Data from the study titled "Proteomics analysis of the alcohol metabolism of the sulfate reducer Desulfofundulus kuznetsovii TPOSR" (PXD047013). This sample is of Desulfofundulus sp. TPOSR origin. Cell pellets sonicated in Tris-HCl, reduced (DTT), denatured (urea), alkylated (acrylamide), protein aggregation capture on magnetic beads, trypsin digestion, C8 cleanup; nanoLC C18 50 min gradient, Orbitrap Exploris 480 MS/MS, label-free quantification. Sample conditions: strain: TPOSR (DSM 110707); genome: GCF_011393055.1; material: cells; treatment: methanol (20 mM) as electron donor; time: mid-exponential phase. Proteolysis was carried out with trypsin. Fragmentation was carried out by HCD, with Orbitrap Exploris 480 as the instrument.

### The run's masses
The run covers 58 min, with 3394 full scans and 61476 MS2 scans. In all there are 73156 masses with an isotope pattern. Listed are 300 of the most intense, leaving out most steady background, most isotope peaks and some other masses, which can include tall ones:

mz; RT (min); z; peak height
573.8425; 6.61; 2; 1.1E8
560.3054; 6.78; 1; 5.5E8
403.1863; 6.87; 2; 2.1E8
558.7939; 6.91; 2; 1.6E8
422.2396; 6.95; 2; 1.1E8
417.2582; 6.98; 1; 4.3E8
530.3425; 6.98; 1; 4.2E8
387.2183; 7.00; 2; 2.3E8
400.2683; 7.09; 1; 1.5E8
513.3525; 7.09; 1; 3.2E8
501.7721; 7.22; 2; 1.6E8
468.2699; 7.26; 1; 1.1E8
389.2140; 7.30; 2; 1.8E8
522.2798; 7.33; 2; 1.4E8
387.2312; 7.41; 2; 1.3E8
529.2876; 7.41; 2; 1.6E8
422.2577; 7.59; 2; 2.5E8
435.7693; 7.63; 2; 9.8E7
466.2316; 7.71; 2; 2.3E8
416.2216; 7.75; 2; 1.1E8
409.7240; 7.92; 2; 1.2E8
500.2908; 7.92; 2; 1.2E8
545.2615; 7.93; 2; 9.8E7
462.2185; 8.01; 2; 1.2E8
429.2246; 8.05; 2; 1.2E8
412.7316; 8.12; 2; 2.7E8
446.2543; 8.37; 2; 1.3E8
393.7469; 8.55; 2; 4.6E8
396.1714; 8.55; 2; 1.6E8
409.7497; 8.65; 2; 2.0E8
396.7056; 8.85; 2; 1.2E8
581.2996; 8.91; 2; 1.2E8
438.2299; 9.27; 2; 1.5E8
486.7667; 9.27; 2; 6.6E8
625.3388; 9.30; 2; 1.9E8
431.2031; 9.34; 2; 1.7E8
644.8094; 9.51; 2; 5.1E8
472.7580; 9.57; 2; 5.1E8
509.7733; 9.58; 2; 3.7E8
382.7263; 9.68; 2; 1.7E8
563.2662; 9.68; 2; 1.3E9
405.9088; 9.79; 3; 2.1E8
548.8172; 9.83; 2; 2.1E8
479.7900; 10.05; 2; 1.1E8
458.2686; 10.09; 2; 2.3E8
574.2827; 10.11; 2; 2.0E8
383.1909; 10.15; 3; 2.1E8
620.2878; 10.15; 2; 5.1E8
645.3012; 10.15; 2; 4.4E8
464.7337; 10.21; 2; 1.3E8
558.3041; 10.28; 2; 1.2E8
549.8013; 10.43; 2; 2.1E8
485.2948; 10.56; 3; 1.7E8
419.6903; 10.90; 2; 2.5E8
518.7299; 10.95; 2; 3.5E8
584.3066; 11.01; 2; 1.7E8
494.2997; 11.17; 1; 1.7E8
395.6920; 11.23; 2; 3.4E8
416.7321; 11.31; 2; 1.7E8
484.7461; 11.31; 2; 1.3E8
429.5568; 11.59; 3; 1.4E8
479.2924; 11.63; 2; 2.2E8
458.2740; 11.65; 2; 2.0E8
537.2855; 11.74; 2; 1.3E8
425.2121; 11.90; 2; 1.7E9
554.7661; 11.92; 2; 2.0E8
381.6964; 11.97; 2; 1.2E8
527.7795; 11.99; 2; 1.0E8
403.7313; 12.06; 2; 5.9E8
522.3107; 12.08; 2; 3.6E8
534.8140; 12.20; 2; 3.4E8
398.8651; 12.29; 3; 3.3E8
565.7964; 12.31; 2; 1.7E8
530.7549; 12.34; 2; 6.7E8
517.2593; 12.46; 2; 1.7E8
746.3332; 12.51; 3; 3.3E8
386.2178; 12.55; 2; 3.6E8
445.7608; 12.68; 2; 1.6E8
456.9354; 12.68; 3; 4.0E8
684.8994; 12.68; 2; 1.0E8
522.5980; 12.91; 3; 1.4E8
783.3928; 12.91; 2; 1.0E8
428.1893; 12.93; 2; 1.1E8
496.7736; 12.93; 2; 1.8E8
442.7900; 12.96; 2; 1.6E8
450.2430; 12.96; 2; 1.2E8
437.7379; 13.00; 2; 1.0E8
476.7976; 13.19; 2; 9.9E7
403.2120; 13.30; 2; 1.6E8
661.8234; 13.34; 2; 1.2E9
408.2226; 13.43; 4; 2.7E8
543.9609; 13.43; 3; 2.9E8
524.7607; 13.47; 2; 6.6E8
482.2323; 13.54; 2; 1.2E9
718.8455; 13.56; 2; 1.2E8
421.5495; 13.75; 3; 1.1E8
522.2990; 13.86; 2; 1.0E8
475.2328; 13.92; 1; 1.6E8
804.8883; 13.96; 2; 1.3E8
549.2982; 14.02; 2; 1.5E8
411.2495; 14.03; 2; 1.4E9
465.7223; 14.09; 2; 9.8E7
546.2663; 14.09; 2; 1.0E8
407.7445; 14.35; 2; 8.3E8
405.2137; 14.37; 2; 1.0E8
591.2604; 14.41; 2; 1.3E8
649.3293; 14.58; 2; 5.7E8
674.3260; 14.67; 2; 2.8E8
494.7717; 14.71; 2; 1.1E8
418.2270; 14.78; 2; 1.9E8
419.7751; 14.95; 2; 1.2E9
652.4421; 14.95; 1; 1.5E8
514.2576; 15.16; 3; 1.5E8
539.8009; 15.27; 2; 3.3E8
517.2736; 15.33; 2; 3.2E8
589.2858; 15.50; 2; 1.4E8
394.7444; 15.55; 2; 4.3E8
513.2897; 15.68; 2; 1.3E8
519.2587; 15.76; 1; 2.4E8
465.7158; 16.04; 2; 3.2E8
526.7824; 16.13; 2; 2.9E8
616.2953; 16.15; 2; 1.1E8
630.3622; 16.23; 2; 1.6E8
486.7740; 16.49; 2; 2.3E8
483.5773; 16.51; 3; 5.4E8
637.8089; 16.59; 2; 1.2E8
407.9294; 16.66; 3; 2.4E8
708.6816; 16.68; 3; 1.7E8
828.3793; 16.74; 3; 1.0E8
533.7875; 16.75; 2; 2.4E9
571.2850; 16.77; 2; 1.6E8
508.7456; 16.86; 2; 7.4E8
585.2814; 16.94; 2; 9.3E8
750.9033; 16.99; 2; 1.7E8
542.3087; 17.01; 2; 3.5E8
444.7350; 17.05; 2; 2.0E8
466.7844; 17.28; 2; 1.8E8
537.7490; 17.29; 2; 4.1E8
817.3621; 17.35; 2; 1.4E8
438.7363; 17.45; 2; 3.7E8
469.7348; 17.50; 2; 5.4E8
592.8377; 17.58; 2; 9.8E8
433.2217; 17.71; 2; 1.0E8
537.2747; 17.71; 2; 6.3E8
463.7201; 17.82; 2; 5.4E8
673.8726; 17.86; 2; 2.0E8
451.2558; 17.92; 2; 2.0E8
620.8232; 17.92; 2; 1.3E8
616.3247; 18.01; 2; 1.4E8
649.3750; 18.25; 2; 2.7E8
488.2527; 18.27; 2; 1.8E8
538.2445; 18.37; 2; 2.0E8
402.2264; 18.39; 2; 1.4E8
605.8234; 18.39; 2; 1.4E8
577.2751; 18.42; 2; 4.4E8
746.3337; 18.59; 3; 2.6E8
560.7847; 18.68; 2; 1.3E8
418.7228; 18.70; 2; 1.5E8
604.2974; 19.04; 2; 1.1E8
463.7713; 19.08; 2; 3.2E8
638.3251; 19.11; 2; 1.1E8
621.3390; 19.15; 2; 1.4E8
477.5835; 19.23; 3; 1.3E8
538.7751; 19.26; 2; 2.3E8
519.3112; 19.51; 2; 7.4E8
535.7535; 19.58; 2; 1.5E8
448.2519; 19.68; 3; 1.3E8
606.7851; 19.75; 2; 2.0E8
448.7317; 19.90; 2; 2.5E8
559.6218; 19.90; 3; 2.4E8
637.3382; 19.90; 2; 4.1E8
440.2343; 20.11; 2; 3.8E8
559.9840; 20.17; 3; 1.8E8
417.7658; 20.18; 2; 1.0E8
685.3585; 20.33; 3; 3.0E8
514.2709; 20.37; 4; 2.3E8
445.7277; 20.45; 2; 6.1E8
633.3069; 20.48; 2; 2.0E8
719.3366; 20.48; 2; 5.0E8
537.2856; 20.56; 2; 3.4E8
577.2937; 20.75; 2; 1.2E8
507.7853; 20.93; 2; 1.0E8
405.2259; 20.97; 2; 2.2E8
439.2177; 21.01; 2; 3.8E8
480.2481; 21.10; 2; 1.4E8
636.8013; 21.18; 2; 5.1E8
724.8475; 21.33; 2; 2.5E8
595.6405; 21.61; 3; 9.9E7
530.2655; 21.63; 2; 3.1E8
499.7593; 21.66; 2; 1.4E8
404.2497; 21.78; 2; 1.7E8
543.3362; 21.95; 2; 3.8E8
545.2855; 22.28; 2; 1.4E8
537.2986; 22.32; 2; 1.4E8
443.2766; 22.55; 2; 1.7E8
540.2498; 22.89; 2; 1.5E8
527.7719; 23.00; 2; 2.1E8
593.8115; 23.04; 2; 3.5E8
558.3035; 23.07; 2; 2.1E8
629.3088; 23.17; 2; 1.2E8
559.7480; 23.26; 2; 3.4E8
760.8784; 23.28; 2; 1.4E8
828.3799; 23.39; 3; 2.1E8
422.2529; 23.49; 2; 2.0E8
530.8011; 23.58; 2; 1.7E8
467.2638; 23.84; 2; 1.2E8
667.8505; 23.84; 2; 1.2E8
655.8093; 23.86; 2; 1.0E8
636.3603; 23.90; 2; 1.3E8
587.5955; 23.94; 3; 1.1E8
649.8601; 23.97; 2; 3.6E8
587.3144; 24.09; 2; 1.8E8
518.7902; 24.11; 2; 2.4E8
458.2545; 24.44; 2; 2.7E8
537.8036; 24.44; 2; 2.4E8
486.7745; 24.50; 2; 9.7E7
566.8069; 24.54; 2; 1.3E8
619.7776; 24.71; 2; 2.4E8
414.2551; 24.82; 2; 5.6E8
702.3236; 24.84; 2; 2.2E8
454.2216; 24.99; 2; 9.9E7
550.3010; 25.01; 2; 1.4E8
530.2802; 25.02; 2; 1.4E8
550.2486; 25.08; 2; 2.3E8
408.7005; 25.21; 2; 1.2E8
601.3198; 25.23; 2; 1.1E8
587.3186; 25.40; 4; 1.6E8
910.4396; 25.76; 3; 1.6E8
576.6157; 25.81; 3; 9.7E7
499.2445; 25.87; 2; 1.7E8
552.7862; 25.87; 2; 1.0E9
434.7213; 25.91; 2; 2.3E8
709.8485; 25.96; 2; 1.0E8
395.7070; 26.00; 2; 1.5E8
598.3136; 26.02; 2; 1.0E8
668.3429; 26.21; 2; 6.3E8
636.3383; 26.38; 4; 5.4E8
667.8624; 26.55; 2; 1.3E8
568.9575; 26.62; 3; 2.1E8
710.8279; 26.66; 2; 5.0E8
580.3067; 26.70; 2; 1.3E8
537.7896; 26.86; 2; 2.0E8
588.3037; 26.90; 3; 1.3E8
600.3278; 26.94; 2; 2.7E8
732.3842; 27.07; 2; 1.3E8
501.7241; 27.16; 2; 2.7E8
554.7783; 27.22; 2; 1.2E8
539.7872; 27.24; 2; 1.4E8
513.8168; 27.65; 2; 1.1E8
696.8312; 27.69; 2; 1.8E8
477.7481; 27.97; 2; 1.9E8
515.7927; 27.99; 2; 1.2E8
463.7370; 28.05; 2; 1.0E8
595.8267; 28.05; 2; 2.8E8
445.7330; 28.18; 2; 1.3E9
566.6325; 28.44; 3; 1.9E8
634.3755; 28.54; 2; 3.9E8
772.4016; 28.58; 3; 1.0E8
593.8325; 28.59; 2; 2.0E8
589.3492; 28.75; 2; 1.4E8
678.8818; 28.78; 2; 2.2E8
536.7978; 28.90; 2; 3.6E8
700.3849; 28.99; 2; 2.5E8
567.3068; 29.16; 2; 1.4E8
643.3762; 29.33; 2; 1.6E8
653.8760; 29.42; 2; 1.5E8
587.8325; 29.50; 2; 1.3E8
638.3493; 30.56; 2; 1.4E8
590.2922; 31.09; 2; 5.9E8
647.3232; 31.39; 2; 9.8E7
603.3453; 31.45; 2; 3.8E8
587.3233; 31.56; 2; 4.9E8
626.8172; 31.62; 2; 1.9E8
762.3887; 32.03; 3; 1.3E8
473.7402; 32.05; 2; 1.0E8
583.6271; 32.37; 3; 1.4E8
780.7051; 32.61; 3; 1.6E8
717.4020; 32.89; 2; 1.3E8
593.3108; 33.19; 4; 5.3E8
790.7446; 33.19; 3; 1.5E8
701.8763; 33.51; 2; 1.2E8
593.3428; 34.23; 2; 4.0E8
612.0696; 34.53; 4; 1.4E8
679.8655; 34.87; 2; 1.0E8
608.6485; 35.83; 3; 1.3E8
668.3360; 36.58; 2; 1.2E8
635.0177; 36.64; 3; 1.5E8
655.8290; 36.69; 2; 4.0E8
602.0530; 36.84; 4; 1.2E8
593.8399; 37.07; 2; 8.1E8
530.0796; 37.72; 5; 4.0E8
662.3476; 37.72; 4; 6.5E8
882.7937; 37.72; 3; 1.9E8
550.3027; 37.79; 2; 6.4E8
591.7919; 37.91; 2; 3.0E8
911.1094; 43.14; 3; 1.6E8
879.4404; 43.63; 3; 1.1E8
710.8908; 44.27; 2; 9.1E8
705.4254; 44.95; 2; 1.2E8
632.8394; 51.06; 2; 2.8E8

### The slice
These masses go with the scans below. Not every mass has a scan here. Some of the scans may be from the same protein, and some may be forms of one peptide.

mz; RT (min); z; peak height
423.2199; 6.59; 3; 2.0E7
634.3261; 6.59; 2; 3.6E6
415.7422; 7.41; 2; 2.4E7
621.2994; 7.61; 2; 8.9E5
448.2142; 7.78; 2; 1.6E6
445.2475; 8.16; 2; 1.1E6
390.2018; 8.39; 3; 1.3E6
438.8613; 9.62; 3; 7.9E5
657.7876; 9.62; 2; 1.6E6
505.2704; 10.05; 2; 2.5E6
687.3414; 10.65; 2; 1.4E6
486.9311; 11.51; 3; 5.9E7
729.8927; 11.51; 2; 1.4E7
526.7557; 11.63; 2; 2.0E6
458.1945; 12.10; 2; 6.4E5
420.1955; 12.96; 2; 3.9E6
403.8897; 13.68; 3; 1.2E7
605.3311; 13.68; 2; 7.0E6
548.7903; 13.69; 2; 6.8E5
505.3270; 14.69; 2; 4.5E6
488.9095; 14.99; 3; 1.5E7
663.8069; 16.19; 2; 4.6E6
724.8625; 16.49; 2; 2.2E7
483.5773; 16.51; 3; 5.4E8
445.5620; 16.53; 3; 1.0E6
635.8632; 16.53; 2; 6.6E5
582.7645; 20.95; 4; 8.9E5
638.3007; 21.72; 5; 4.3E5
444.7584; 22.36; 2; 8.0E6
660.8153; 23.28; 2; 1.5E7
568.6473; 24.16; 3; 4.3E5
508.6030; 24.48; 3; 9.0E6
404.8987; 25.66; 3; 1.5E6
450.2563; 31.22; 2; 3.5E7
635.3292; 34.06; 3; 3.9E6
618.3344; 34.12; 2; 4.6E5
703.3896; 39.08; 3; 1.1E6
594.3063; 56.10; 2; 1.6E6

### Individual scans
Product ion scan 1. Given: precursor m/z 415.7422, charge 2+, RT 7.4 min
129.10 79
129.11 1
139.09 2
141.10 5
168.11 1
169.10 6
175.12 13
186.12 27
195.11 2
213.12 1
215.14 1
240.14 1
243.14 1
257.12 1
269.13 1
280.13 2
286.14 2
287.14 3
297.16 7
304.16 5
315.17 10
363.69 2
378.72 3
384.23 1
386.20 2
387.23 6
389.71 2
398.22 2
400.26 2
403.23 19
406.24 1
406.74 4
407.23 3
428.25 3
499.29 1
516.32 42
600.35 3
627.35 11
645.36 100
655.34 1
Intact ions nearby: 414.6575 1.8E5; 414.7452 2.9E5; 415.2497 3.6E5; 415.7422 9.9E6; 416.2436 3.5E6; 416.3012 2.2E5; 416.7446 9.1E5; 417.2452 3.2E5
Best hit: GKEIVER (prob. 0.99)
Marked peaks:
y(5)	645.36
y(4)	516.32
b(2)	186.12
y(3)	403.23
y(1)	175.12
y(5)-H2O	627.35
b(3)	315.17
b(3)-H2O	297.16
b(2)-NH3	169.10
y(6) 2+	387.23
y(2)	304.16
prec-H2O 2+	406.74
prec-NH3 2+	407.23
y(6)-NH3 2+	378.72
y(2)-NH3	287.14
b(4)	428.25
y(3)-NH3	386.20
a(4)	400.26
y(4)-NH3	499.29
b(2)-H2O	168.11
EI internal	243.14
imm(R)	129.11
EI-CO internal	215.14

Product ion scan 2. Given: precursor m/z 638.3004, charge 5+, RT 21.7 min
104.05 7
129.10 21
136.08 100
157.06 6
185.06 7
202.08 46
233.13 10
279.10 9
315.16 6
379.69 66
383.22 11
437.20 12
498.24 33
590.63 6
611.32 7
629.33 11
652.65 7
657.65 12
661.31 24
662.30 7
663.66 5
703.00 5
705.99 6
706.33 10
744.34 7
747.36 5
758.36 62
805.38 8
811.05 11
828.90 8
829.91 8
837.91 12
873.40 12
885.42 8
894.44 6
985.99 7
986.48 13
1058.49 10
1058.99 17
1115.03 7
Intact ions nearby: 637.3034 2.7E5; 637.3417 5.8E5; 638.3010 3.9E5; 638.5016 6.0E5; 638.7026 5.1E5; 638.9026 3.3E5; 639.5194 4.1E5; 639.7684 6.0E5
Best hit: SNLGLTHHMFGRDHAGVGTYYDPYDAHR (prob. 0.90)
Marked peaks:
imm(Y)	136.08
y(6) 2+	379.69
y(6)	758.36
b(2)	202.08
y(4)	498.24
y(5)	661.31
b(19)-NH3 2+	986.48
y(7) 2+	437.20
y(7)	873.40
b(15) 2+	837.91
y(3)	383.22
YD internal	279.10
b(15)-H2O 2+	828.90
b(2)-NH3	185.06
imm(M)	104.05
b(19)-H2O 2+	985.99
b(3)	315.16
b(19) 3+	663.66

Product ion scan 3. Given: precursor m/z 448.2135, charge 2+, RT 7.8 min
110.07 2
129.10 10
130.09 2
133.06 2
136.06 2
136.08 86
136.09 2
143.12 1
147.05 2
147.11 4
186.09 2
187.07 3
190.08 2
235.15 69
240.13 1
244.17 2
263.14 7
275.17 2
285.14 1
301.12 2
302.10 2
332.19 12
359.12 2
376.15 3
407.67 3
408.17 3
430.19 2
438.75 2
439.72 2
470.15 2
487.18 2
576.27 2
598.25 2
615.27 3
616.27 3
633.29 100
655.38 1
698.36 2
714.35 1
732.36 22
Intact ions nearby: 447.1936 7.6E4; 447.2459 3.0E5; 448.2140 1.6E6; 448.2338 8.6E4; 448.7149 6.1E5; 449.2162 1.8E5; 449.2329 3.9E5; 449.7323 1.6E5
Best hit: YVGEDGQK (prob. 0.99)
Marked peaks:
y(6)	633.29
imm(Y)	136.08
a(2)	235.15
y(7)	732.36
y(3)	332.19
y(1)-H2O	129.10
b(2)	263.14
y(1)	147.11
y(6)-H2O	615.27
GE internal	187.07
y(6)-NH3	616.27
GED internal	302.10
DGQ internal	301.12
y(1)-NH3	130.09
y(5)	576.27
GEDG internal	359.12
y(2)	275.17
GQ internal	186.09
y(7)-H2O	714.35

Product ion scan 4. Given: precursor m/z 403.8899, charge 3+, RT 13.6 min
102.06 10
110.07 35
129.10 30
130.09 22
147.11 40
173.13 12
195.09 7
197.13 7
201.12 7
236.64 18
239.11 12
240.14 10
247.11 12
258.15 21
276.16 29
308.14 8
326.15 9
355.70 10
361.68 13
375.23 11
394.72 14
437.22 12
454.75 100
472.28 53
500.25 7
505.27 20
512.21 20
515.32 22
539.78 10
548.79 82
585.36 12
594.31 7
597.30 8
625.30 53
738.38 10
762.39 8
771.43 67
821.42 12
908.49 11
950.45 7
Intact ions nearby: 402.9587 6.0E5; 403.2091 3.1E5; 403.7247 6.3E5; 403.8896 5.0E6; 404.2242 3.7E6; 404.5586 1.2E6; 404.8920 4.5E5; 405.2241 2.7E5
Best hit: LSTHGELPVEK (prob. 0.99)
Marked peaks:
y(8) 2+	454.75
y(10) 2+	548.79
y(7)	771.43
b(6)	625.30
y(4)	472.28
y(1)	147.11
imm(H)	110.07
y(1)-H2O	129.10
y(2)	276.16
y(1)-NH3	130.09
y(2)-H2O	258.15
y(9) 2+	505.27
y(4) 2+	236.64
HGEL internal	437.22
y(5)	585.36
a(2)	173.13
TH internal	239.11
y(8)	908.49
y(3)	375.23
y(10)-H2O 2+	539.78
imm(E)	102.06
b(7)	738.38
STH internal	326.15
STH-H2O internal	308.14
b(2)	201.12
HG internal	195.09
PV internal	197.13

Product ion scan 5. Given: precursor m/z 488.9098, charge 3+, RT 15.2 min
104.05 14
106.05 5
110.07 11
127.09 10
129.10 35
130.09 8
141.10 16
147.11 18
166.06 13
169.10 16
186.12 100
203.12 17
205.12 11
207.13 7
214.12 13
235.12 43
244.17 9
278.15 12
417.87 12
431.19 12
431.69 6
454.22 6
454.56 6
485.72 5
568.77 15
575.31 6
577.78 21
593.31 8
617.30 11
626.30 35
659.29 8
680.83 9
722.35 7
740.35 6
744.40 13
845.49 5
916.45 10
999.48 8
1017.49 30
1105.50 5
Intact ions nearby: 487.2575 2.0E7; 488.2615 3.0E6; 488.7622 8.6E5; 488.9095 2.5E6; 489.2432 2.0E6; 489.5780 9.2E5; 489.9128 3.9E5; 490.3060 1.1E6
Best hit: NVPHTGHEWLM[Oxidation]K (prob. 0.70); or NVPHTGHEW[Oxidation]LMK (prob. 0.30)
These differ only in where the modification sits.
Marked peaks for the first candidate:
a(2)	186.12
PH internal	235.12
y(10) 2+	626.30
y(1)-H2O	129.10
y(8)	1017.49
y(9) 2+	577.78
y(1)	147.11
y(9)-H2O 2+	568.77
imm(M)	104.05
b(2)	214.12
y(10) 3+	417.87
imm(H)	110.07
y(10)-H2O 2+	617.30
y(7)	916.45
y(1)-NH3	130.09
y(4)	593.31
y(8)-H2O	999.48
PHTGHE internal	659.29
PH-CO internal	207.13
y(4)-H2O	575.31

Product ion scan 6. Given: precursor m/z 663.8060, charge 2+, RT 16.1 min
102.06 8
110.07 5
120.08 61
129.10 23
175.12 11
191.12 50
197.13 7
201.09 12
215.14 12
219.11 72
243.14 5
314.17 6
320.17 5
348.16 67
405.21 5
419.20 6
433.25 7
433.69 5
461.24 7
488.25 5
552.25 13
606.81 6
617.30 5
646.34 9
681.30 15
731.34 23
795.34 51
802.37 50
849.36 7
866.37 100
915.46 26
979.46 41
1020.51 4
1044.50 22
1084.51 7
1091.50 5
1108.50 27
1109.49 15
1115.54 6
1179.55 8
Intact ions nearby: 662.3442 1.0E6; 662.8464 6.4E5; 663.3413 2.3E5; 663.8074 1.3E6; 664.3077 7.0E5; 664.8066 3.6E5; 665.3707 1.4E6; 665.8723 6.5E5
Best hit: FAEIANEM[Oxidation]TER (prob. 0.99)
Marked peaks:
y(7)	866.37
b(2)	219.11
b(3)	348.16
imm(F)	120.08
y(6)	795.34
y(7)-CH4SO	802.37
a(2)	191.12
y(8)	979.46
y(9)	1108.50
y(8)-CH4SO	915.46
y(6)-CH4SO	731.34
y(9)-CH4SO	1044.50
y(5)	681.30
y(4)	552.25
EI-CO internal	215.14
AE internal	201.09
y(1)	175.12
y(10)	1179.55
imm(E)	102.06
a(4)	433.25
b(4)	461.24
AEI internal	314.17
y(10)-CH4SO	1115.54
y(4)-CH4SO	488.25
y(3)	405.21
a(3)	320.17
EI internal	243.14
y(7) 2+	433.69

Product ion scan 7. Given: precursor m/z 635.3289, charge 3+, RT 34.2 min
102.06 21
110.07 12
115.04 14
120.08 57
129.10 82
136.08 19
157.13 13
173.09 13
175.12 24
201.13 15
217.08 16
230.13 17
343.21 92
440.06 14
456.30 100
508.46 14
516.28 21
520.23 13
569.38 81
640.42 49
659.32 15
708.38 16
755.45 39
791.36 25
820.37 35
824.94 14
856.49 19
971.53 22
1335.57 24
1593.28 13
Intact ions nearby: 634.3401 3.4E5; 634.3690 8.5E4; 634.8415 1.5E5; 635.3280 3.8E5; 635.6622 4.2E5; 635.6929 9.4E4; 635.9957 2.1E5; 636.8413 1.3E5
Best hit: AWKFGDDIDTDAIIPAR (prob. 0.99)
Marked peaks:
y(4)	456.30
y(3)	343.21
y(5)	569.38
imm(F)	120.08
y(6)	640.42
y(7)	755.45
b(7)	820.37
b(12)	1335.57
y(1)	175.12
y(9)	971.53
y(8)	856.49
a(2)	230.13
DT internal	217.08

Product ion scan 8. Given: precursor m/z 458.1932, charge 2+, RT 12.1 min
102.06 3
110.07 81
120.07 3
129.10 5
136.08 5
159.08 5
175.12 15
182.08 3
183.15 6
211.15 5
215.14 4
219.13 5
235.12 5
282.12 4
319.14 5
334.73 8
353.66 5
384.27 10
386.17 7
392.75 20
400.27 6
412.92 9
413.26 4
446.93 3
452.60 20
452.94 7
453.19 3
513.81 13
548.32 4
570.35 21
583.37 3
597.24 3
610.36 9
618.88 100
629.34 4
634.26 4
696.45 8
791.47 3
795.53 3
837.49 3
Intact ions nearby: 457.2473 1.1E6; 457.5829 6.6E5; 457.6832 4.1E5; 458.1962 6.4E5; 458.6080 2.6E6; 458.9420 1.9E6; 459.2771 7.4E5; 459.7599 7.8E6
Best hit: SGHWEHY (prob. 0.40); or none of these (prob. 0.60)
Marked peaks:
imm(H)	110.07
y(5) 2+	386.17
imm(Y)	136.08
y(2)	319.14
b(3)	282.12
y(4)	634.26
y(1)	182.08
b(5)	597.24
imm(E)	102.06
HWE internal	453.19

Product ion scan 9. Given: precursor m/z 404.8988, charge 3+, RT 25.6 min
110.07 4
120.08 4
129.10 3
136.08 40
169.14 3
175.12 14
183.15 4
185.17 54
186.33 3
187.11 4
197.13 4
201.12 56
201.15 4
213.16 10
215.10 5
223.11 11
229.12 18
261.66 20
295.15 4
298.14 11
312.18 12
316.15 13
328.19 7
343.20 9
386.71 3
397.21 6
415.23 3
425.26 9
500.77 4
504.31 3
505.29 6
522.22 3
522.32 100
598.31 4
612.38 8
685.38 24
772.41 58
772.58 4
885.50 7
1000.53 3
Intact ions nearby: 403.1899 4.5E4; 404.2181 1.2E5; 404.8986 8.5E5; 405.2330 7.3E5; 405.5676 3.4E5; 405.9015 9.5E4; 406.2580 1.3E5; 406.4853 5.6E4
Best hit: LVDLSYPLHR (prob. 0.99)
Marked peaks:
y(4)	522.32
y(6)	772.41
LS internal	201.12
a(2)	185.17
imm(Y)	136.08
y(5)	685.38
y(4) 2+	261.66
DL internal	229.12
y(1)	175.12
DLS internal	316.15
y(2)	312.18
DLS-H2O internal	298.14
b(2)	213.16
y(5) 2+	343.20
y(3)	425.26
y(7)	885.50
b(3)	328.19
y(4)-NH3	505.29
VD internal	215.10
y(2)-NH3	295.15
VD-CO internal	187.11
y(8) 2+	500.77
imm(H)	110.07
y(8)	1000.53
y(6) 2+	386.71
y(4)-H2O	504.31

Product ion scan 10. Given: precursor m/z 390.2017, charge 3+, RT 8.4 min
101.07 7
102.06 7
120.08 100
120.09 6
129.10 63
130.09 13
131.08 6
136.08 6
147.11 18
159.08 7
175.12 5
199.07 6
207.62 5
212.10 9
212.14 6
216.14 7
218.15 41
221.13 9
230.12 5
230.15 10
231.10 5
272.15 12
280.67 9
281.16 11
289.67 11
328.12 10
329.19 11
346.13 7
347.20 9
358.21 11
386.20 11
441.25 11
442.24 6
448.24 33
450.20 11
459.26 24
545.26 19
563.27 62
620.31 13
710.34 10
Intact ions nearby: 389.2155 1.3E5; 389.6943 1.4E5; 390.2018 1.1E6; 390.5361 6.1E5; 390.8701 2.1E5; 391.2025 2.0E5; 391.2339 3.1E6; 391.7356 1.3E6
Best hit: TKQTFDTEAK (prob. 0.99)
Marked peaks:
imm(F)	120.08
y(1)-H2O	129.10
y(5)	563.27
y(2)	218.15
y(4)	448.24
b(4)	459.26
y(5)-H2O	545.26
y(1)	147.11
y(1)-NH3	130.09
y(3)-H2O	329.19
b(3)	358.21
b(4)-H2O	441.25
y(6)	710.34
b(2)	230.15
DTE-H2O internal	328.12
QT-H2O internal	212.10
b(4)-H2O 2+	221.13
y(3)	347.20
imm(E)	102.06
imm(Q)	101.07
DTE internal	346.13
b(2)-H2O	212.14
b(4)-NH3	442.24
QT internal	230.12
TE internal	231.10

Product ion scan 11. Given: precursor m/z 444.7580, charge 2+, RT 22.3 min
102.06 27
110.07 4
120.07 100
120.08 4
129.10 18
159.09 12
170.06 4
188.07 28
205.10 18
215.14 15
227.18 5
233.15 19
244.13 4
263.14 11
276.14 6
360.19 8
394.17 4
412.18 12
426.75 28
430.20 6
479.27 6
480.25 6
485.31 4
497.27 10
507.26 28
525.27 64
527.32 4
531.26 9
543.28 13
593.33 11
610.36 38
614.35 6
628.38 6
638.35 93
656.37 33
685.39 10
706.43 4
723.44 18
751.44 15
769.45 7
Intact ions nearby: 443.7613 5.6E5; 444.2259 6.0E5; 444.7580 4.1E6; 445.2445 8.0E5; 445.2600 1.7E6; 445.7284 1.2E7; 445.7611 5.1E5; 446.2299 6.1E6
Best hit: EGDKLLLT (prob. 0.98)
Marked peaks:
y(1)	120.07
b(6)-H2O	638.35
b(5)-H2O	525.27
b(6)	656.37
a(1)	102.06
y(2)	233.15
b(7)-H2O	751.44
y(2)-H2O	215.14
b(5)	543.28
b(4)-H2O	412.18
b(5)-H2O 2+	263.14
b(7)	769.45
b(4)	430.20
LL internal	227.18
DK internal	244.13

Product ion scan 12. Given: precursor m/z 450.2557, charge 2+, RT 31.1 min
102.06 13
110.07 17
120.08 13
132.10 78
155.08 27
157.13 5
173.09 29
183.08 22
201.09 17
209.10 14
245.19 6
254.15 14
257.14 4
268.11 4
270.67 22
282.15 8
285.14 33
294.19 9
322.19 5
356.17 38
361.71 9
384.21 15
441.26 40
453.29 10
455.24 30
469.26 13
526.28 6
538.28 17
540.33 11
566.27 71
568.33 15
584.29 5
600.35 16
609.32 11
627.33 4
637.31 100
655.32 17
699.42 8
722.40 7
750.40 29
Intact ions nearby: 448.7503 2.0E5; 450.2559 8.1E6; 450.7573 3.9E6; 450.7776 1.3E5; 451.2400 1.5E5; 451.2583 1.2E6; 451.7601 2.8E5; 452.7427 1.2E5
Best hit: EAVFHAIL (prob. 0.99)
Marked peaks:
b(6)-H2O	637.31
y(1)	132.10
b(5)-H2O	566.27
FHA internal	356.17
FH internal	285.14
AVFH internal	455.24
b(7)-H2O	750.40
a(2)	173.09
b(2)-H2O	183.08
imm(H)	110.07
b(6)	655.32
b(2)	201.09
y(5)	600.35
HA internal	209.10
a(1)	102.06
FHAI internal	469.26
imm(F)	120.08
y(4)	453.29
b(3)-H2O	282.15
y(6)	699.42
y(2)	245.19
b(5)	584.29
HAI internal	322.19
a(6)	627.33
FH-CO internal	257.14

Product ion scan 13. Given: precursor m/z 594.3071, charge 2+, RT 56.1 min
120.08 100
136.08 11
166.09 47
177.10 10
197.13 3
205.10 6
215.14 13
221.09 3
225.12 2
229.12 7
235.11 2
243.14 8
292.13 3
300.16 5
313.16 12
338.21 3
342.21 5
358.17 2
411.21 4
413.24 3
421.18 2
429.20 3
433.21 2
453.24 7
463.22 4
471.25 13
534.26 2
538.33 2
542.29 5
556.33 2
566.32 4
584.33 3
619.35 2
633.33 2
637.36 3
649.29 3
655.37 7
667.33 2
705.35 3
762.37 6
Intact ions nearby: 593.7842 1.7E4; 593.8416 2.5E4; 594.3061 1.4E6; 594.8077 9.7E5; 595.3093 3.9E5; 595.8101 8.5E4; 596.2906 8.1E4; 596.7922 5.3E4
Best hit: EIIDIAYGFF (prob. 0.99)
Marked peaks:
imm(F)	120.08
y(1)	166.09
a(2)	215.14
b(4)	471.25
y(2)	313.16
imm(Y)	136.08
GF-CO internal	177.10
b(2)	243.14
b(6)	655.37
b(4)-H2O	453.24
ID internal	229.12
GF internal	205.10
DIA internal	300.16
IID internal	342.21
b(5)-H2O	566.32
DIAY internal	463.22
b(5)	584.33
AYG internal	292.13
IDIA internal	413.24
b(6)-H2O	637.36
YG internal	221.09
b(3)-H2O	338.21
AY internal	235.11
b(2)-H2O	225.12
a(5)	556.33

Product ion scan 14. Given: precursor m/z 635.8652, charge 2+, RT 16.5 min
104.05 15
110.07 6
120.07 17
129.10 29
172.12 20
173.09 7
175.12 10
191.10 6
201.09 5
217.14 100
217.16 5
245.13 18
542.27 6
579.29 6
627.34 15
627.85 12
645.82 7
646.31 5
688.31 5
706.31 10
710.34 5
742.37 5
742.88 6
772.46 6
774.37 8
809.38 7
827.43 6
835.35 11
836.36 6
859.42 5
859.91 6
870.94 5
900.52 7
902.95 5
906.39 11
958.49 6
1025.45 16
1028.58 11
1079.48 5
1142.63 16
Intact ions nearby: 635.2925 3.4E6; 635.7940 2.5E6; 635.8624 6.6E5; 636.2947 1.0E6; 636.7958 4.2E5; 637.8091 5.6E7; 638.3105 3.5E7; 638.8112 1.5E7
Best hit: KNQQEELILR (prob. 0.90)
Marked peaks:
y(9)	1142.63
prec-NH3 2+	627.34
y(8)	1028.58
y(1)	175.12
y(7)	900.52
y(6)	772.46

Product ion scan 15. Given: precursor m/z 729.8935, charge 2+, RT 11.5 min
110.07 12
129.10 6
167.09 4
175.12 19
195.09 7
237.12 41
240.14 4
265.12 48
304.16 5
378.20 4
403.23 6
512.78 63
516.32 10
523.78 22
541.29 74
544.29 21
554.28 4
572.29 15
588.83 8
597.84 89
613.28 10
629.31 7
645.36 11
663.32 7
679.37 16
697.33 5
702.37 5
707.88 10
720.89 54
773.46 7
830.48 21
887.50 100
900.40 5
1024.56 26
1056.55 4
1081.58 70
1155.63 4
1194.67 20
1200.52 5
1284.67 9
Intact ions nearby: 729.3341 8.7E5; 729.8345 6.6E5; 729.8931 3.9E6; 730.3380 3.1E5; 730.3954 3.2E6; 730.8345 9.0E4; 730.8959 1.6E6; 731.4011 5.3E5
Compared with scan 1, the neutral mass is about 628.30 Da heavier. Recurring here: that scan's y(1), y(2), y(3), y(4) and y(5). Shifted by that mass: that scan's b(4) to 1056.55 (b(10) here).
Best hit: TYIGHGGKEIVER (prob. 0.99)
Marked peaks:
y(8)	887.50
y(11) 2+	597.84
y(10) 2+	541.29
y(10)	1081.58
y(9) 2+	512.78
prec-H2O 2+	720.89
b(2)	265.12
a(2)	237.12
y(9)	1024.56
a(5)	544.29
y(7)	830.48
y(11)	1194.67
y(1)	175.12
y(12) 2+	679.37
b(5)	572.29
imm(H)	110.07
y(5)	645.36
y(4)	516.32
b(12)	1284.67
y(11)-H2O 2+	588.83
b(6)	629.31
y(6)	773.46
GH internal	195.09
y(3)	403.23
y(2)	304.16
b(10)	1056.55
b(5)-H2O	554.28
GH-CO internal	167.09
b(3)	378.20
b(11)	1155.63

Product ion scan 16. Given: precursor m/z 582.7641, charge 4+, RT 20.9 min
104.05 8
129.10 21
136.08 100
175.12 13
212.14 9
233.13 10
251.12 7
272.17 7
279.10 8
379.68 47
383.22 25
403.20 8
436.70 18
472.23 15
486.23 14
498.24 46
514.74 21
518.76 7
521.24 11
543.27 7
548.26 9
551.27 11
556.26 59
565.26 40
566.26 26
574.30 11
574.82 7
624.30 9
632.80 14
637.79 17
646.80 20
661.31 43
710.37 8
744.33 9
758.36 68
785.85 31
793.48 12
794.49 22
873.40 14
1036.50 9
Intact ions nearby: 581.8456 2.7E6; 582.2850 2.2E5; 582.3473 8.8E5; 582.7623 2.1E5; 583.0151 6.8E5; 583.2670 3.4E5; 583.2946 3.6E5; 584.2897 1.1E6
Compared with scan 2, the neutral mass is about 859.44 Da lighter. Recurring here: that scan's y(3), y(4), y(5), y(6), y(6) 2+ and y(7).
Best hit: MFGRDHAGVGTYYDPYDAHR (prob. 0.99)
Marked peaks:
imm(Y)	136.08
y(6)	758.36
b(11)-H2O 2+	556.26
y(6) 2+	379.68
y(4)	498.24
y(5)	661.31
b(11) 2+	565.26
b(14) 2+	785.85
y(3)	383.22
b(10) 2+	514.74
b(12) 2+	646.80
b(8) 2+	436.70
b(12)-H2O 2+	637.79
b(9) 2+	486.23
y(7)	873.40
y(1)	175.12
b(6)	744.33
imm(M)	104.05
YD internal	279.10
a(2)	251.12

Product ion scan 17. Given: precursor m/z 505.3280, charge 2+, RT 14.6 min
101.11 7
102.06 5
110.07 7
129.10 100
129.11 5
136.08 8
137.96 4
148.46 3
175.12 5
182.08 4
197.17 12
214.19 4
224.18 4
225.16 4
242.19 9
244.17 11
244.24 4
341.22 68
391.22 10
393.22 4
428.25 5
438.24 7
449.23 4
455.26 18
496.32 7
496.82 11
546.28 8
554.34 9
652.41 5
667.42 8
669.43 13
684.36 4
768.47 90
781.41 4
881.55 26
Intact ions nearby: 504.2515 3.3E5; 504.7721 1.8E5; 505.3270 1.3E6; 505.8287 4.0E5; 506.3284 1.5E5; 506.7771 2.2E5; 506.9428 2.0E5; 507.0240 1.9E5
Best hit: KITLVNPPK (prob. 0.99)
Marked peaks:
y(1)-H2O	129.10
y(7)	768.47
y(3)	341.22
y(8)	881.55
y(4)	455.26
b(6)	669.43
prec-NH3 2+	496.82
y(2)	244.17
y(5)	554.34
b(2)	242.19
y(6)	667.42
a(1)	101.11
y(4)-NH3	438.24
prec-H2O 2+	496.32
b(6)-NH3	652.41
TLVN internal	428.25
b(2)-H2O	224.18
b(2)-NH3	225.16
a(2)	214.19

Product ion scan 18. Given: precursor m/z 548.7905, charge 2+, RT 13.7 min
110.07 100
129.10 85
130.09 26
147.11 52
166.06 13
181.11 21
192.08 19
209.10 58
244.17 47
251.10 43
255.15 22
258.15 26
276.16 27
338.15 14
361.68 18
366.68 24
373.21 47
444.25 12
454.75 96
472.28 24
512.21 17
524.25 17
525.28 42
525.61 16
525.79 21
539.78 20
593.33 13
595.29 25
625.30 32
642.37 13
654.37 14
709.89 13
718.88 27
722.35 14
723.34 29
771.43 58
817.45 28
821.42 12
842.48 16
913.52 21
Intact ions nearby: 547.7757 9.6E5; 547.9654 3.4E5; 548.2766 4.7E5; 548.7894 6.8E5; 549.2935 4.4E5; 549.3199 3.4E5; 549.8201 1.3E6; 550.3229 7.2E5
Against scan 4, the neutral mass is about 113.08 Da lighter. The two peak together, so the shorter may have broken off the longer in the ion source. Shared peaks include scan 4's y(1), y(2), y(4), y(7) and y(8) 2+. Moved by the same mass: scan 4's b(6) to 512.21 (b(5) here), b(7) to 625.30 (b(6) here).
Best hit: STHGELPVEK (prob. 0.99)
Marked peaks:
imm(H)	110.07
y(8) 2+	454.75
y(1)-H2O	129.10
y(7)	771.43
y(1)	147.11
b(6)	625.30
y(2)	276.16
y(2)-H2O	258.15
y(1)-NH3	130.09
y(4)	472.28
prec-H2O 2+	539.78
b(7) 2+	361.68
b(5)	512.21
b(7)	722.35
b(8)	821.42

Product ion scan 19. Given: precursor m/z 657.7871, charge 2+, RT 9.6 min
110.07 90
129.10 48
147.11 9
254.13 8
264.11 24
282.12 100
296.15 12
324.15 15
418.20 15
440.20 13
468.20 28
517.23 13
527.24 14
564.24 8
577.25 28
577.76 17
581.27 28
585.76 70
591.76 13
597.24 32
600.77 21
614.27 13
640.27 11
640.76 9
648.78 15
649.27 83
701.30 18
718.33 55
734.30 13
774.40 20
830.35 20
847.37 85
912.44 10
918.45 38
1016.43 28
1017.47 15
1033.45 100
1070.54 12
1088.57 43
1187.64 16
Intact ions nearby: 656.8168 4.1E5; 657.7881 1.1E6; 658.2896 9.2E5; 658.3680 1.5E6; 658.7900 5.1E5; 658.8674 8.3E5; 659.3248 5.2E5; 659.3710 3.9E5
Best hit: SGHWEHYREN (prob. 0.99)
Marked peaks:
y(7)	1033.45
b(3)	282.12
imm(H)	110.07
y(6)	847.37
prec-NH3 2+	649.27
y(8) 2+	585.76
y(5)	718.33
b(5)	597.24
y(7)-NH3	1016.43
y(4)	581.27
b(4)	468.20
y(8)-NH3 2+	577.25
b(3)-H2O	264.11
y(6)-NH3	830.35
y(5)-NH3	701.30
prec-H2O 2+	648.78
y(3)	418.20
HW internal	324.15
b(8) 2+	527.24
y(7) 2+	517.23
y(9) 2+	614.27
a(4)	440.20
b(9) 2+	591.76
b(6)	734.30
HW-CO internal	296.15
y(4)-NH3	564.24
a(3)	254.13

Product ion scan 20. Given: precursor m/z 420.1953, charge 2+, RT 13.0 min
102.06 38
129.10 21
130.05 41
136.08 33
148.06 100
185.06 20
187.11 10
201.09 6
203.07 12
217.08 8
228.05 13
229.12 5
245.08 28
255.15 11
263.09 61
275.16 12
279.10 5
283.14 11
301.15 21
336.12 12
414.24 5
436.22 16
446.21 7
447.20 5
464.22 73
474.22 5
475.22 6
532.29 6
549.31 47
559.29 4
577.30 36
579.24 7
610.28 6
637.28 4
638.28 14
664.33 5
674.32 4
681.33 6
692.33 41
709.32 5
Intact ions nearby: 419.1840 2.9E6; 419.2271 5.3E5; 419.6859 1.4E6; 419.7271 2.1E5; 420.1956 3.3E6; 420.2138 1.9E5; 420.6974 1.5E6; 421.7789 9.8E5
Best hit: KGDYIDE (prob. 0.95)
Marked peaks:
y(1)	148.06
b(4)	464.22
y(2)	263.09
a(5)	549.31
y(1)-H2O	130.05
b(6)	692.33
imm(E)	102.06
b(5)	577.30
imm(Y)	136.08
y(2)-H2O	245.08
b(3)	301.15
a(4)	436.22
GDY internal	336.12
b(3)-H2O	283.14
b(4)-H2O	446.21
a(6)	664.33
DY internal	279.10
ID internal	229.12
b(6)-H2O	674.32
b(5)-H2O	559.29

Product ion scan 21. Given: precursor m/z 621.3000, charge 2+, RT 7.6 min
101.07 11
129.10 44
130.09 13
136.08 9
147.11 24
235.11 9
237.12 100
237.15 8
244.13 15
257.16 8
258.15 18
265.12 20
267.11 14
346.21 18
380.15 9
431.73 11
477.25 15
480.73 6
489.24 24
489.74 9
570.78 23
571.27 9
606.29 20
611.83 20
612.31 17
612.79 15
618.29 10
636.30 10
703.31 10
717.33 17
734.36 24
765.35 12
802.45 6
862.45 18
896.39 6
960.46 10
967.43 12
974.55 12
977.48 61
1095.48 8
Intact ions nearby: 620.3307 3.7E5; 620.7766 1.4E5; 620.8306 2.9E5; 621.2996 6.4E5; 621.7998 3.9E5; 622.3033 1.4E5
Best hit: TYDKQEMAQK (prob. 0.99)
Marked peaks:
a(2)	237.12
y(8)	977.48
y(1)-H2O	129.10
y(8) 2+	489.24
y(6)	734.36
y(1)	147.11
y(9) 2+	570.78
y(5)	606.29
b(2)	265.12
y(7)	862.45
y(2)-NH3	258.15
y(3)	346.21
y(6)-NH3	717.33
y(4)	477.25
DK internal	244.13
prec-NH3 2+	612.79
y(1)-NH3	130.09
b(6)	765.35
b(8)	967.43
y(7) 2+	431.73
imm(Q)	101.07
y(8)-NH3	960.46
b(5)-H2O	618.29
b(5)	636.30
imm(Y)	136.08
b(3)	380.15
y(2)-H2O	257.16
b(9)	1095.48
b(7)	896.39
y(8)-NH3 2+	480.73

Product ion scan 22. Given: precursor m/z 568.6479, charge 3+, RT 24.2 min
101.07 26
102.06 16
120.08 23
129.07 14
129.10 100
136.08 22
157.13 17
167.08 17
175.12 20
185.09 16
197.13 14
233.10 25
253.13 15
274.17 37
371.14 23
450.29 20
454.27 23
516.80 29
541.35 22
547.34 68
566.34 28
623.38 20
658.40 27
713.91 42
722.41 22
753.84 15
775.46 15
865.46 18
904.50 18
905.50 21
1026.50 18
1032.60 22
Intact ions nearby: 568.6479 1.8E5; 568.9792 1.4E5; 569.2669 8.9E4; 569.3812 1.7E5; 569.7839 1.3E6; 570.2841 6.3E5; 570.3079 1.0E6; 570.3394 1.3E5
Best hit: EMQAIVKEDLPFKR (prob. 0.99)
Marked peaks:
y(4)	547.34
y(12)-NH3 2+	713.91
y(4) 2+	274.17
y(8) 2+	516.80
y(9) 2+	566.34
y(11) 2+	658.40
imm(Q)	101.07
a(2)	233.10
b(3)-H2O	371.14
imm(F)	120.08
y(12) 2+	722.41
y(8)	1032.60
y(3)	450.29
y(1)	175.12
y(7)	904.50
b(9)-H2O	1026.50
a(1)	102.06
y(6)	775.46

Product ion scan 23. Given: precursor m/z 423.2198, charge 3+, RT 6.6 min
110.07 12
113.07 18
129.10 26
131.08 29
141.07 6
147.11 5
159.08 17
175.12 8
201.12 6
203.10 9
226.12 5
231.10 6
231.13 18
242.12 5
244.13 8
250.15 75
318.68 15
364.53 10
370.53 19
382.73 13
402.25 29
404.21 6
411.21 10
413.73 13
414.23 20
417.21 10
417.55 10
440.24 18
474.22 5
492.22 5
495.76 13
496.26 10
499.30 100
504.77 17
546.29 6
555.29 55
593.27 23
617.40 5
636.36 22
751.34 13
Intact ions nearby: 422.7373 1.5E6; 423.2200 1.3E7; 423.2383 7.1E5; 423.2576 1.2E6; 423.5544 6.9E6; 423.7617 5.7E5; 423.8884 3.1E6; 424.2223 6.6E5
Best hit: GTTEDKHPGVAR (prob. 0.99)
Marked peaks:
y(5)	499.30
y(5) 2+	250.15
y(10) 2+	555.29
y(4)	402.25
a(2)	131.08
y(6)	636.36
y(10) 3+	370.53
y(8) 2+	440.24
y(9) 2+	504.77
b(2)	159.08
y(6) 2+	318.68
y(9)-H2O 2+	495.76
y(7) 2+	382.73
b(7)-H2O	751.34
imm(H)	110.07
y(9)-NH3 2+	496.26
prec-NH3 3+	417.55
prec-H2O 3+	417.21
TT internal	203.10
y(1)	175.12
DK internal	244.13
y(10)-H2O 2+	546.29
y(11) 3+	404.21
b(2)-H2O	141.07
TE internal	231.10
b(3)-H2O	242.12

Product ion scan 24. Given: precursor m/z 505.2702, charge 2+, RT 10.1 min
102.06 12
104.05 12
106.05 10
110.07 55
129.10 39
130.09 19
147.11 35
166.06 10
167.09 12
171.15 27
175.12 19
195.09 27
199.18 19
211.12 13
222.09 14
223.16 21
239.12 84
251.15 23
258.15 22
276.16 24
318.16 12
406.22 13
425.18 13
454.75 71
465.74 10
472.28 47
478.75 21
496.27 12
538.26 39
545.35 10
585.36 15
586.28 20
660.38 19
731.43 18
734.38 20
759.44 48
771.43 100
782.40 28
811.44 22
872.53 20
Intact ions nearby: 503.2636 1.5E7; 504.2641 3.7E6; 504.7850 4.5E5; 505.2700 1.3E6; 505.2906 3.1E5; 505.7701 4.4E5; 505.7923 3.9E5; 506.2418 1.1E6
Against scan 18, the neutral mass is about 87.04 Da lighter. The peaks in common include that scan's y(1), y(2), y(4), y(7) and y(8) 2+. Shifted by that mass, divided by the ion's charge: scan 18's b(5) to 425.18 (b(4) here), b(6) to 538.26 (b(5) here), b(7) 2+ to 318.16 (b(6) 2+ here), b(8) to 734.38 (b(7) here).
Best hit: THGELPVEK (prob. 0.99)
Marked peaks:
y(7)	771.43
b(2)	239.12
y(8) 2+	454.75
imm(H)	110.07
y(4)	472.28
b(5)	538.26
y(1)-H2O	129.10
y(1)	147.11
HG internal	195.09
y(2)	276.16
y(2)-H2O	258.15
b(7)	734.38
y(1)-NH3	130.09
y(5)	585.36
b(4)	425.18
a(2)	211.12
imm(E)	102.06
prec-H2O 2+	496.27
b(6) 2+	318.16
HG-CO internal	167.09

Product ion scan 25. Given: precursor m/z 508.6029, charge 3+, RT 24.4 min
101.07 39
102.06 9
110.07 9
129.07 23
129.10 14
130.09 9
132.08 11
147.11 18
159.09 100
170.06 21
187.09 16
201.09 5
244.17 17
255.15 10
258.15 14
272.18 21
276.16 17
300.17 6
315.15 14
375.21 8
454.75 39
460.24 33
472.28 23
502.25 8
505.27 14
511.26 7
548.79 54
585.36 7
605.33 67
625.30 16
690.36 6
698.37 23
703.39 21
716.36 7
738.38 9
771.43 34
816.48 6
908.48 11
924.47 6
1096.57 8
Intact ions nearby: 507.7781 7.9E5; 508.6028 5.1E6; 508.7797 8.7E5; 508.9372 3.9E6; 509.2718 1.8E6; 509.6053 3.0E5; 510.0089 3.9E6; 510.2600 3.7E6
Relative to scan 4, the neutral mass is about 314.14 Da heavier. The peaks in common include scan 4's y(2), y(4), y(5), y(7), y(8), y(8) 2+, y(9) 2+ and y(10) 2+.
Best hit: GAWLSTHGELPVEK (prob. 0.99)
Marked peaks:
imm(W)	159.09
y(11) 2+	605.33
y(10) 2+	548.79
y(8) 2+	454.75
a(2)	101.07
y(7)	771.43
b(2)	129.07
y(12) 2+	698.37
y(4)	472.28
WL-CO internal	272.18
y(1)	147.11
y(2)	276.16
y(2)-H2O	258.15
y(9) 2+	505.27
b(3)	315.15
y(1)-H2O	129.10
y(8)	908.48
y(1)-NH3	130.09
imm(H)	110.07
imm(E)	102.06
y(10)	1096.57
y(5)	585.36
WL internal	300.17

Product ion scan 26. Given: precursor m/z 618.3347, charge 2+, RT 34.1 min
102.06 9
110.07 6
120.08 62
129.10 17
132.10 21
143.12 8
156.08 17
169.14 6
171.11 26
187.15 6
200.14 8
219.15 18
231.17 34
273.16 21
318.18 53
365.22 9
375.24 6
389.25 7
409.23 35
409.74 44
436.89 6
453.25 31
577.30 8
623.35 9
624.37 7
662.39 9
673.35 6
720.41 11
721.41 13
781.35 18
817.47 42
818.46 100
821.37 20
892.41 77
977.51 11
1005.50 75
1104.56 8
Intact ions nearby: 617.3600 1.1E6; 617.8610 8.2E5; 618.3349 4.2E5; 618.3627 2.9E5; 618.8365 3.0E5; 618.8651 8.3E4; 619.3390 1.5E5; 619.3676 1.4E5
Best hit: KGDYIDEAIVL (prob. 0.99)
Marked peaks:
b(8)	892.41
b(9)	1005.50
y(2)	231.17
y(1)	132.10
b(7)	821.37
imm(E)	102.06
b(5)	577.30
b(10)	1104.56

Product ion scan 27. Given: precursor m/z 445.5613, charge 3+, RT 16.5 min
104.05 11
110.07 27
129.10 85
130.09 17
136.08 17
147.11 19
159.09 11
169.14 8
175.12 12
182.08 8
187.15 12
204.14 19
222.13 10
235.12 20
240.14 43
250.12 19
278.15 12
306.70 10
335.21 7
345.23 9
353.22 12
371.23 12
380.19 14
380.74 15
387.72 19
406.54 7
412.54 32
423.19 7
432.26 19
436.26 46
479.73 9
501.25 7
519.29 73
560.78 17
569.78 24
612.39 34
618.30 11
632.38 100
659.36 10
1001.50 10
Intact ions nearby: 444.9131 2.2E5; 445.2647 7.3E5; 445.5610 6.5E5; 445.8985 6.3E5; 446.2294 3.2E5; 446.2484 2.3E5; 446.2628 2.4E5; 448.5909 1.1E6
Best hit: VPHTGHEWLMK (prob. 0.99)
Marked peaks:
y(1)-H2O	129.10
y(10) 3+	412.54
imm(H)	110.07
y(9) 2+	569.78
y(1)	147.11
y(9)-H2O 2+	560.78
y(1)-NH3	130.09
y(9) 3+	380.19
y(2)	278.15
imm(M)	104.05
imm(W)	159.09
y(10) 2+	618.30
y(8)	1001.50
a(2)	169.14
y(8) 2+	501.25

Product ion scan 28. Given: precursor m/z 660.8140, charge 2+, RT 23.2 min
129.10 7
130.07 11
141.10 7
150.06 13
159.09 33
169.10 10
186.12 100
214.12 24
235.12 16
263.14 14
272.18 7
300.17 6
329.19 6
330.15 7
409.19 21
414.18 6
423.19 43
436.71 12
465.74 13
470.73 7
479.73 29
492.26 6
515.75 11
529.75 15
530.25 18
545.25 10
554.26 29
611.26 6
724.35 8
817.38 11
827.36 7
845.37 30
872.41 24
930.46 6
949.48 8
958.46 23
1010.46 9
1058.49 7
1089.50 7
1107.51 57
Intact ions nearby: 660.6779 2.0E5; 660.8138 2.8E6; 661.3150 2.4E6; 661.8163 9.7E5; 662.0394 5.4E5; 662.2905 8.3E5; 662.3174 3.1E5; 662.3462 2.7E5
Best hit: NVPHTGHEWLM (prob. 0.99)
Marked peaks:
a(2)	186.12
y(9)	1107.51
imm(W)	159.09
y(9) 2+	554.26
b(8)	872.41
b(2)	214.12
PHTGH internal	530.25
PH internal	235.12
b(9) 2+	529.75
y(2)	263.14
y(1)	150.06
b(8) 2+	436.71
y(9)-H2O 2+	545.25
y(8)	1010.46
y(9)-H2O	1089.50
WL-CO internal	272.18
b(9)	1058.49
WL internal	300.17

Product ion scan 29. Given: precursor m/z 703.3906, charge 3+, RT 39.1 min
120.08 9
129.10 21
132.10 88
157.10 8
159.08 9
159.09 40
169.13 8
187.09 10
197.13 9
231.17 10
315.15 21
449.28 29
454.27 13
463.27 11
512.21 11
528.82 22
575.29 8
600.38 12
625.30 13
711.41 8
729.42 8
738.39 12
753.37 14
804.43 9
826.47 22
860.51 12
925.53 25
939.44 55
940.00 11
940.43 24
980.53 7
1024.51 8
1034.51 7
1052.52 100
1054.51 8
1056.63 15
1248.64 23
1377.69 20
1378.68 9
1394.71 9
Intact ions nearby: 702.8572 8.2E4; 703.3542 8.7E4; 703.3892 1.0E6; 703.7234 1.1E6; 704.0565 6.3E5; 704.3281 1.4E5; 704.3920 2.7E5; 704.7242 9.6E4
Relative to scan 25, this peptide measures about 584.36 Da heavier. The peaks in common include scan 25's b(3). Shifted by that mass: scan 25's y(2) to 860.51 (y(8) here), y(4) to 1056.63 (y(10) here).
Best hit: GAWLSTHGELPVEKTLTGVL (prob. 0.90)
Marked peaks:
b(10)	1052.52
y(1)	132.10
b(9)	939.44
imm(W)	159.09
b(12)	1248.64
y(10) 2+	528.82
b(3)	315.15
GV-CO internal	129.10
b(13)	1377.69
y(10)	1056.63
b(7)	753.37
PVEK internal	454.27
y(8)	860.51
y(2)	231.17
PV internal	197.13
TG internal	159.08
GV internal	157.10
PV-CO internal	169.13
b(11) 2+	575.29
b(10)-H2O	1034.51

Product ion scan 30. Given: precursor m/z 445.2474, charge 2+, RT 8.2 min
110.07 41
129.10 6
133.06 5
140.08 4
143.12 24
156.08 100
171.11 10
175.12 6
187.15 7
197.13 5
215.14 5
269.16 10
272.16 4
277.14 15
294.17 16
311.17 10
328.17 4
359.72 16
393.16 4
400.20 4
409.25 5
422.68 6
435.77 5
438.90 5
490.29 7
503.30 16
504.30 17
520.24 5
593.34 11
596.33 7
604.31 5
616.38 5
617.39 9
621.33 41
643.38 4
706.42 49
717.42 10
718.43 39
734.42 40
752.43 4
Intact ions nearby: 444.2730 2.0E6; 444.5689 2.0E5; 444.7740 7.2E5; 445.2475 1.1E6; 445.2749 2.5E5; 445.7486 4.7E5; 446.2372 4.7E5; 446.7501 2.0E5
Best hit: HRPVMIH (prob. 0.95)
Marked peaks:
y(1)	156.08
a(6)	706.42
imm(H)	110.07
b(5)	621.33
b(6)	734.42
b(2)	294.17
b(2)-NH3	277.14
a(5)	593.34
y(2)	269.16
b(5) 2+	311.17
b(4)	490.29
y(5)	596.33
PV internal	197.13
b(5)-NH3	604.31
PVM internal	328.17
y(6)	752.43
y(3)	400.20

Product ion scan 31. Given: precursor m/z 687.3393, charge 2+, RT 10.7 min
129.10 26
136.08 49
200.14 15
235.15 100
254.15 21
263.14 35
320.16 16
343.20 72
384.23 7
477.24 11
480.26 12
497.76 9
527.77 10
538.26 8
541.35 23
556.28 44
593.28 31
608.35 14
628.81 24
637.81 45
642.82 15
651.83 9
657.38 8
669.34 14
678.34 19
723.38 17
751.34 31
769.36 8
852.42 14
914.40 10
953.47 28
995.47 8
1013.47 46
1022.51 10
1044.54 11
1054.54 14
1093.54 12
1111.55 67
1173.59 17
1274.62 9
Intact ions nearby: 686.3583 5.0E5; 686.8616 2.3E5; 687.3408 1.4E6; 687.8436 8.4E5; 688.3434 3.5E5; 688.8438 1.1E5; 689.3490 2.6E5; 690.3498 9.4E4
Best hit: VYGTTEDKHPGVA (prob. 0.99)
Marked peaks:
a(2)	235.15
y(4)	343.20
y(11)	1111.55
imm(Y)	136.08
b(9)-H2O	1013.47
y(12) 2+	637.81
y(11) 2+	556.28
b(2)	263.14
b(11) 2+	593.28
y(9)	953.47
y(12)-H2O 2+	628.81
PGV internal	254.15
prec-H2O 2+	678.34
y(7)	723.38
b(3)	320.16
b(12) 2+	642.82
y(6)	608.35
y(8)	852.42
y(10)	1054.54
y(5)	480.26
y(11)-H2O	1093.54
y(9) 2+	477.24
y(10) 2+	527.77
y(12)	1274.62

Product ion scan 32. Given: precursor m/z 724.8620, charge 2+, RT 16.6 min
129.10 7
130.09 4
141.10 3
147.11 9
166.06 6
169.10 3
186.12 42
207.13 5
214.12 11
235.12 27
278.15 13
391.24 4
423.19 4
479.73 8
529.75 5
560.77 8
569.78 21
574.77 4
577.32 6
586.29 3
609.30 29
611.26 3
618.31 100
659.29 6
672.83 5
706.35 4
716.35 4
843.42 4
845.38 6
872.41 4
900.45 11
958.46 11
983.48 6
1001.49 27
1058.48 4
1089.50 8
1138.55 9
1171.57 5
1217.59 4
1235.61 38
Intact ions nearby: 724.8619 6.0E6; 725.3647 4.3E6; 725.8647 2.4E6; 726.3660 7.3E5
Relative to scan 27, this peptide measures about 114.05 Da heavier. The peaks in common include scan 27's y(1), y(2), y(8), y(9) 2+ and y(10) 2+.
Best hit: NVPHTGHEWLMK (prob. 0.99)
Marked peaks:
y(10) 2+	618.31
a(2)	186.12
y(10)	1235.61
y(10)-H2O 2+	609.30
y(8)	1001.49
PH internal	235.12
y(9) 2+	569.78
y(2)	278.15
y(7)	900.45
b(2)	214.12
y(9)	1138.55
y(1)	147.11
y(9)-H2O 2+	560.77
y(1)-H2O	129.10
y(4)	577.32
PHTGHE internal	659.29
y(8)-H2O	983.48
b(9) 2+	529.75
PH-CO internal	207.13
b(10)	1171.57
prec-NH3 2+	716.35
y(6)	843.42
y(10)-H2O	1217.59
y(3)	391.24
b(8)	872.41
y(1)-NH3	130.09
b(9)	1058.48
b(10) 2+	586.29

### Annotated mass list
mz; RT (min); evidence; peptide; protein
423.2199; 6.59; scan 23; GTTEDKHPGVAR; sulfate adenylyltransferase (A0A1M6L4S9)
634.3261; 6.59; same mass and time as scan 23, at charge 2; GTTEDKHPGVAR; sulfate adenylyltransferase (A0A1M6L4S9)
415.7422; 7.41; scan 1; GKEIVER; sulfate adenylyltransferase (A0A1M6L4S9)
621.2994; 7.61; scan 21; TYDKQEMAQK; sulfate adenylyltransferase (A0A1M6L4S9)
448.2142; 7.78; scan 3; YVGEDGQK; thrS
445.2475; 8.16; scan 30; HRPVMIH; thrS
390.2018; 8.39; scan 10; TKQTFDTEAK; Electron transfer flavoprotein domain-containing protein (A0A1M6IM35)
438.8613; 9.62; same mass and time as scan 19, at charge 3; SGHWEHYREN; thrS
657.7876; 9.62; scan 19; SGHWEHYREN; thrS
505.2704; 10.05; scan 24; THGELPVEK; sulfate adenylyltransferase (A0A1M6L4S9)
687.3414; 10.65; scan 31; VYGTTEDKHPGVA; sulfate adenylyltransferase (A0A1M6L4S9)
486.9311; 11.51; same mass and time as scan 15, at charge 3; TYIGHGGKEIVER; sulfate adenylyltransferase (A0A1M6L4S9)
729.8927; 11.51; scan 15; TYIGHGGKEIVER; sulfate adenylyltransferase (A0A1M6L4S9)
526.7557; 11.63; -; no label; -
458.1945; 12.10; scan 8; SGHWEHY (only a guess); thrS, if the peptide is right
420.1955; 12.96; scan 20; KGDYIDE; sulfate adenylyltransferase (A0A1M6L4S9)
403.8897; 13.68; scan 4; LSTHGELPVEK; sulfate adenylyltransferase (A0A1M6L4S9)
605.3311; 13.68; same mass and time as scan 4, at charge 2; LSTHGELPVEK; sulfate adenylyltransferase (A0A1M6L4S9)
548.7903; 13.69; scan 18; STHGELPVEK; sulfate adenylyltransferase (A0A1M6L4S9)
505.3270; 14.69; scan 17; KITLVNPPK; sulfate adenylyltransferase (A0A1M6L4S9)
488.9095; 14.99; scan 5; NVPHTGHEWLM[Oxidation]K (site uncertain); sulfate adenylyltransferase (A0A1M6L4S9)
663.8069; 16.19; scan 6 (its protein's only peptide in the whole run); FAEIANEM[Oxidation]TER; Hydrogenase iron-sulfur subunit (A0A6N7ISM8) (rests on one peptide)
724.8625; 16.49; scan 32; NVPHTGHEWLMK; sulfate adenylyltransferase (A0A1M6L4S9)
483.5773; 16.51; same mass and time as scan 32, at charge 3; NVPHTGHEWLMK; sulfate adenylyltransferase (A0A1M6L4S9)
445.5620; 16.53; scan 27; VPHTGHEWLMK; sulfate adenylyltransferase (A0A1M6L4S9)
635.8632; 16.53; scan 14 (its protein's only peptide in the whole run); KNQQEELILR; Phosphosulfolactate synthase (A0A1M6BTJ1) (rests on one peptide)
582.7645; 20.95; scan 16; MFGRDHAGVGTYYDPYDAHR; sulfate adenylyltransferase (A0A1M6L4S9)
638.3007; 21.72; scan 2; SNLGLTHHMFGRDHAGVGTYYDPYDAHR; sulfate adenylyltransferase (A0A1M6L4S9)
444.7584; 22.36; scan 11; EGDKLLLT; sulfate adenylyltransferase (A0A1M6L4S9)
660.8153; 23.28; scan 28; NVPHTGHEWLM; sulfate adenylyltransferase (A0A1M6L4S9)
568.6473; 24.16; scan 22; EMQAIVKEDLPFKR; thrS
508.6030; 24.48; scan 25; GAWLSTHGELPVEK; sulfate adenylyltransferase (A0A1M6L4S9)
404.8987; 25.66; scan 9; LVDLSYPLHR; thrS
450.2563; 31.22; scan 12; EAVFHAIL; sulfate adenylyltransferase (A0A1M6L4S9)
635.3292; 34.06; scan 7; AWKFGDDIDTDAIIPAR; a variant or close relative of leuD
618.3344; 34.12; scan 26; KGDYIDEAIVL; sulfate adenylyltransferase (A0A1M6L4S9)
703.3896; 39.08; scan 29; GAWLSTHGELPVEKTLTGVL; sulfate adenylyltransferase (A0A1M6L4S9)
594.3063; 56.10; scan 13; EIIDIAYGFF; sulfate adenylyltransferase (A0A1M6L4S9)

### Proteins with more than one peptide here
- Scans 1, 2, 4, 5, 11, 12, 13, 15, 16, 17, 18, 20, 21, 23, 24, 25, 26, 27, 28, 29, 31 and 32: 21 peptides of sulfate adenylyltransferase (SAMN02745219_03055, A0A1M6L4S9, Desulfofundulus thermosubterraneus). These scans cover residues 2-14, 40-49, 96-103, 119-142, 154-162, 196-227, 237-247, 279-286 and 288-315 of its 420 residues.
- Scans 3, 9, 19, 22 and 30: 5 peptides of Threonine--tRNA ligase (thrS, A0A1M6F7E6, Desulfofundulus thermosubterraneus). These scans cover residues 44-53, 123-136, 306-315 and 495-509 of its 636 residues. Scan 8 may belong here too.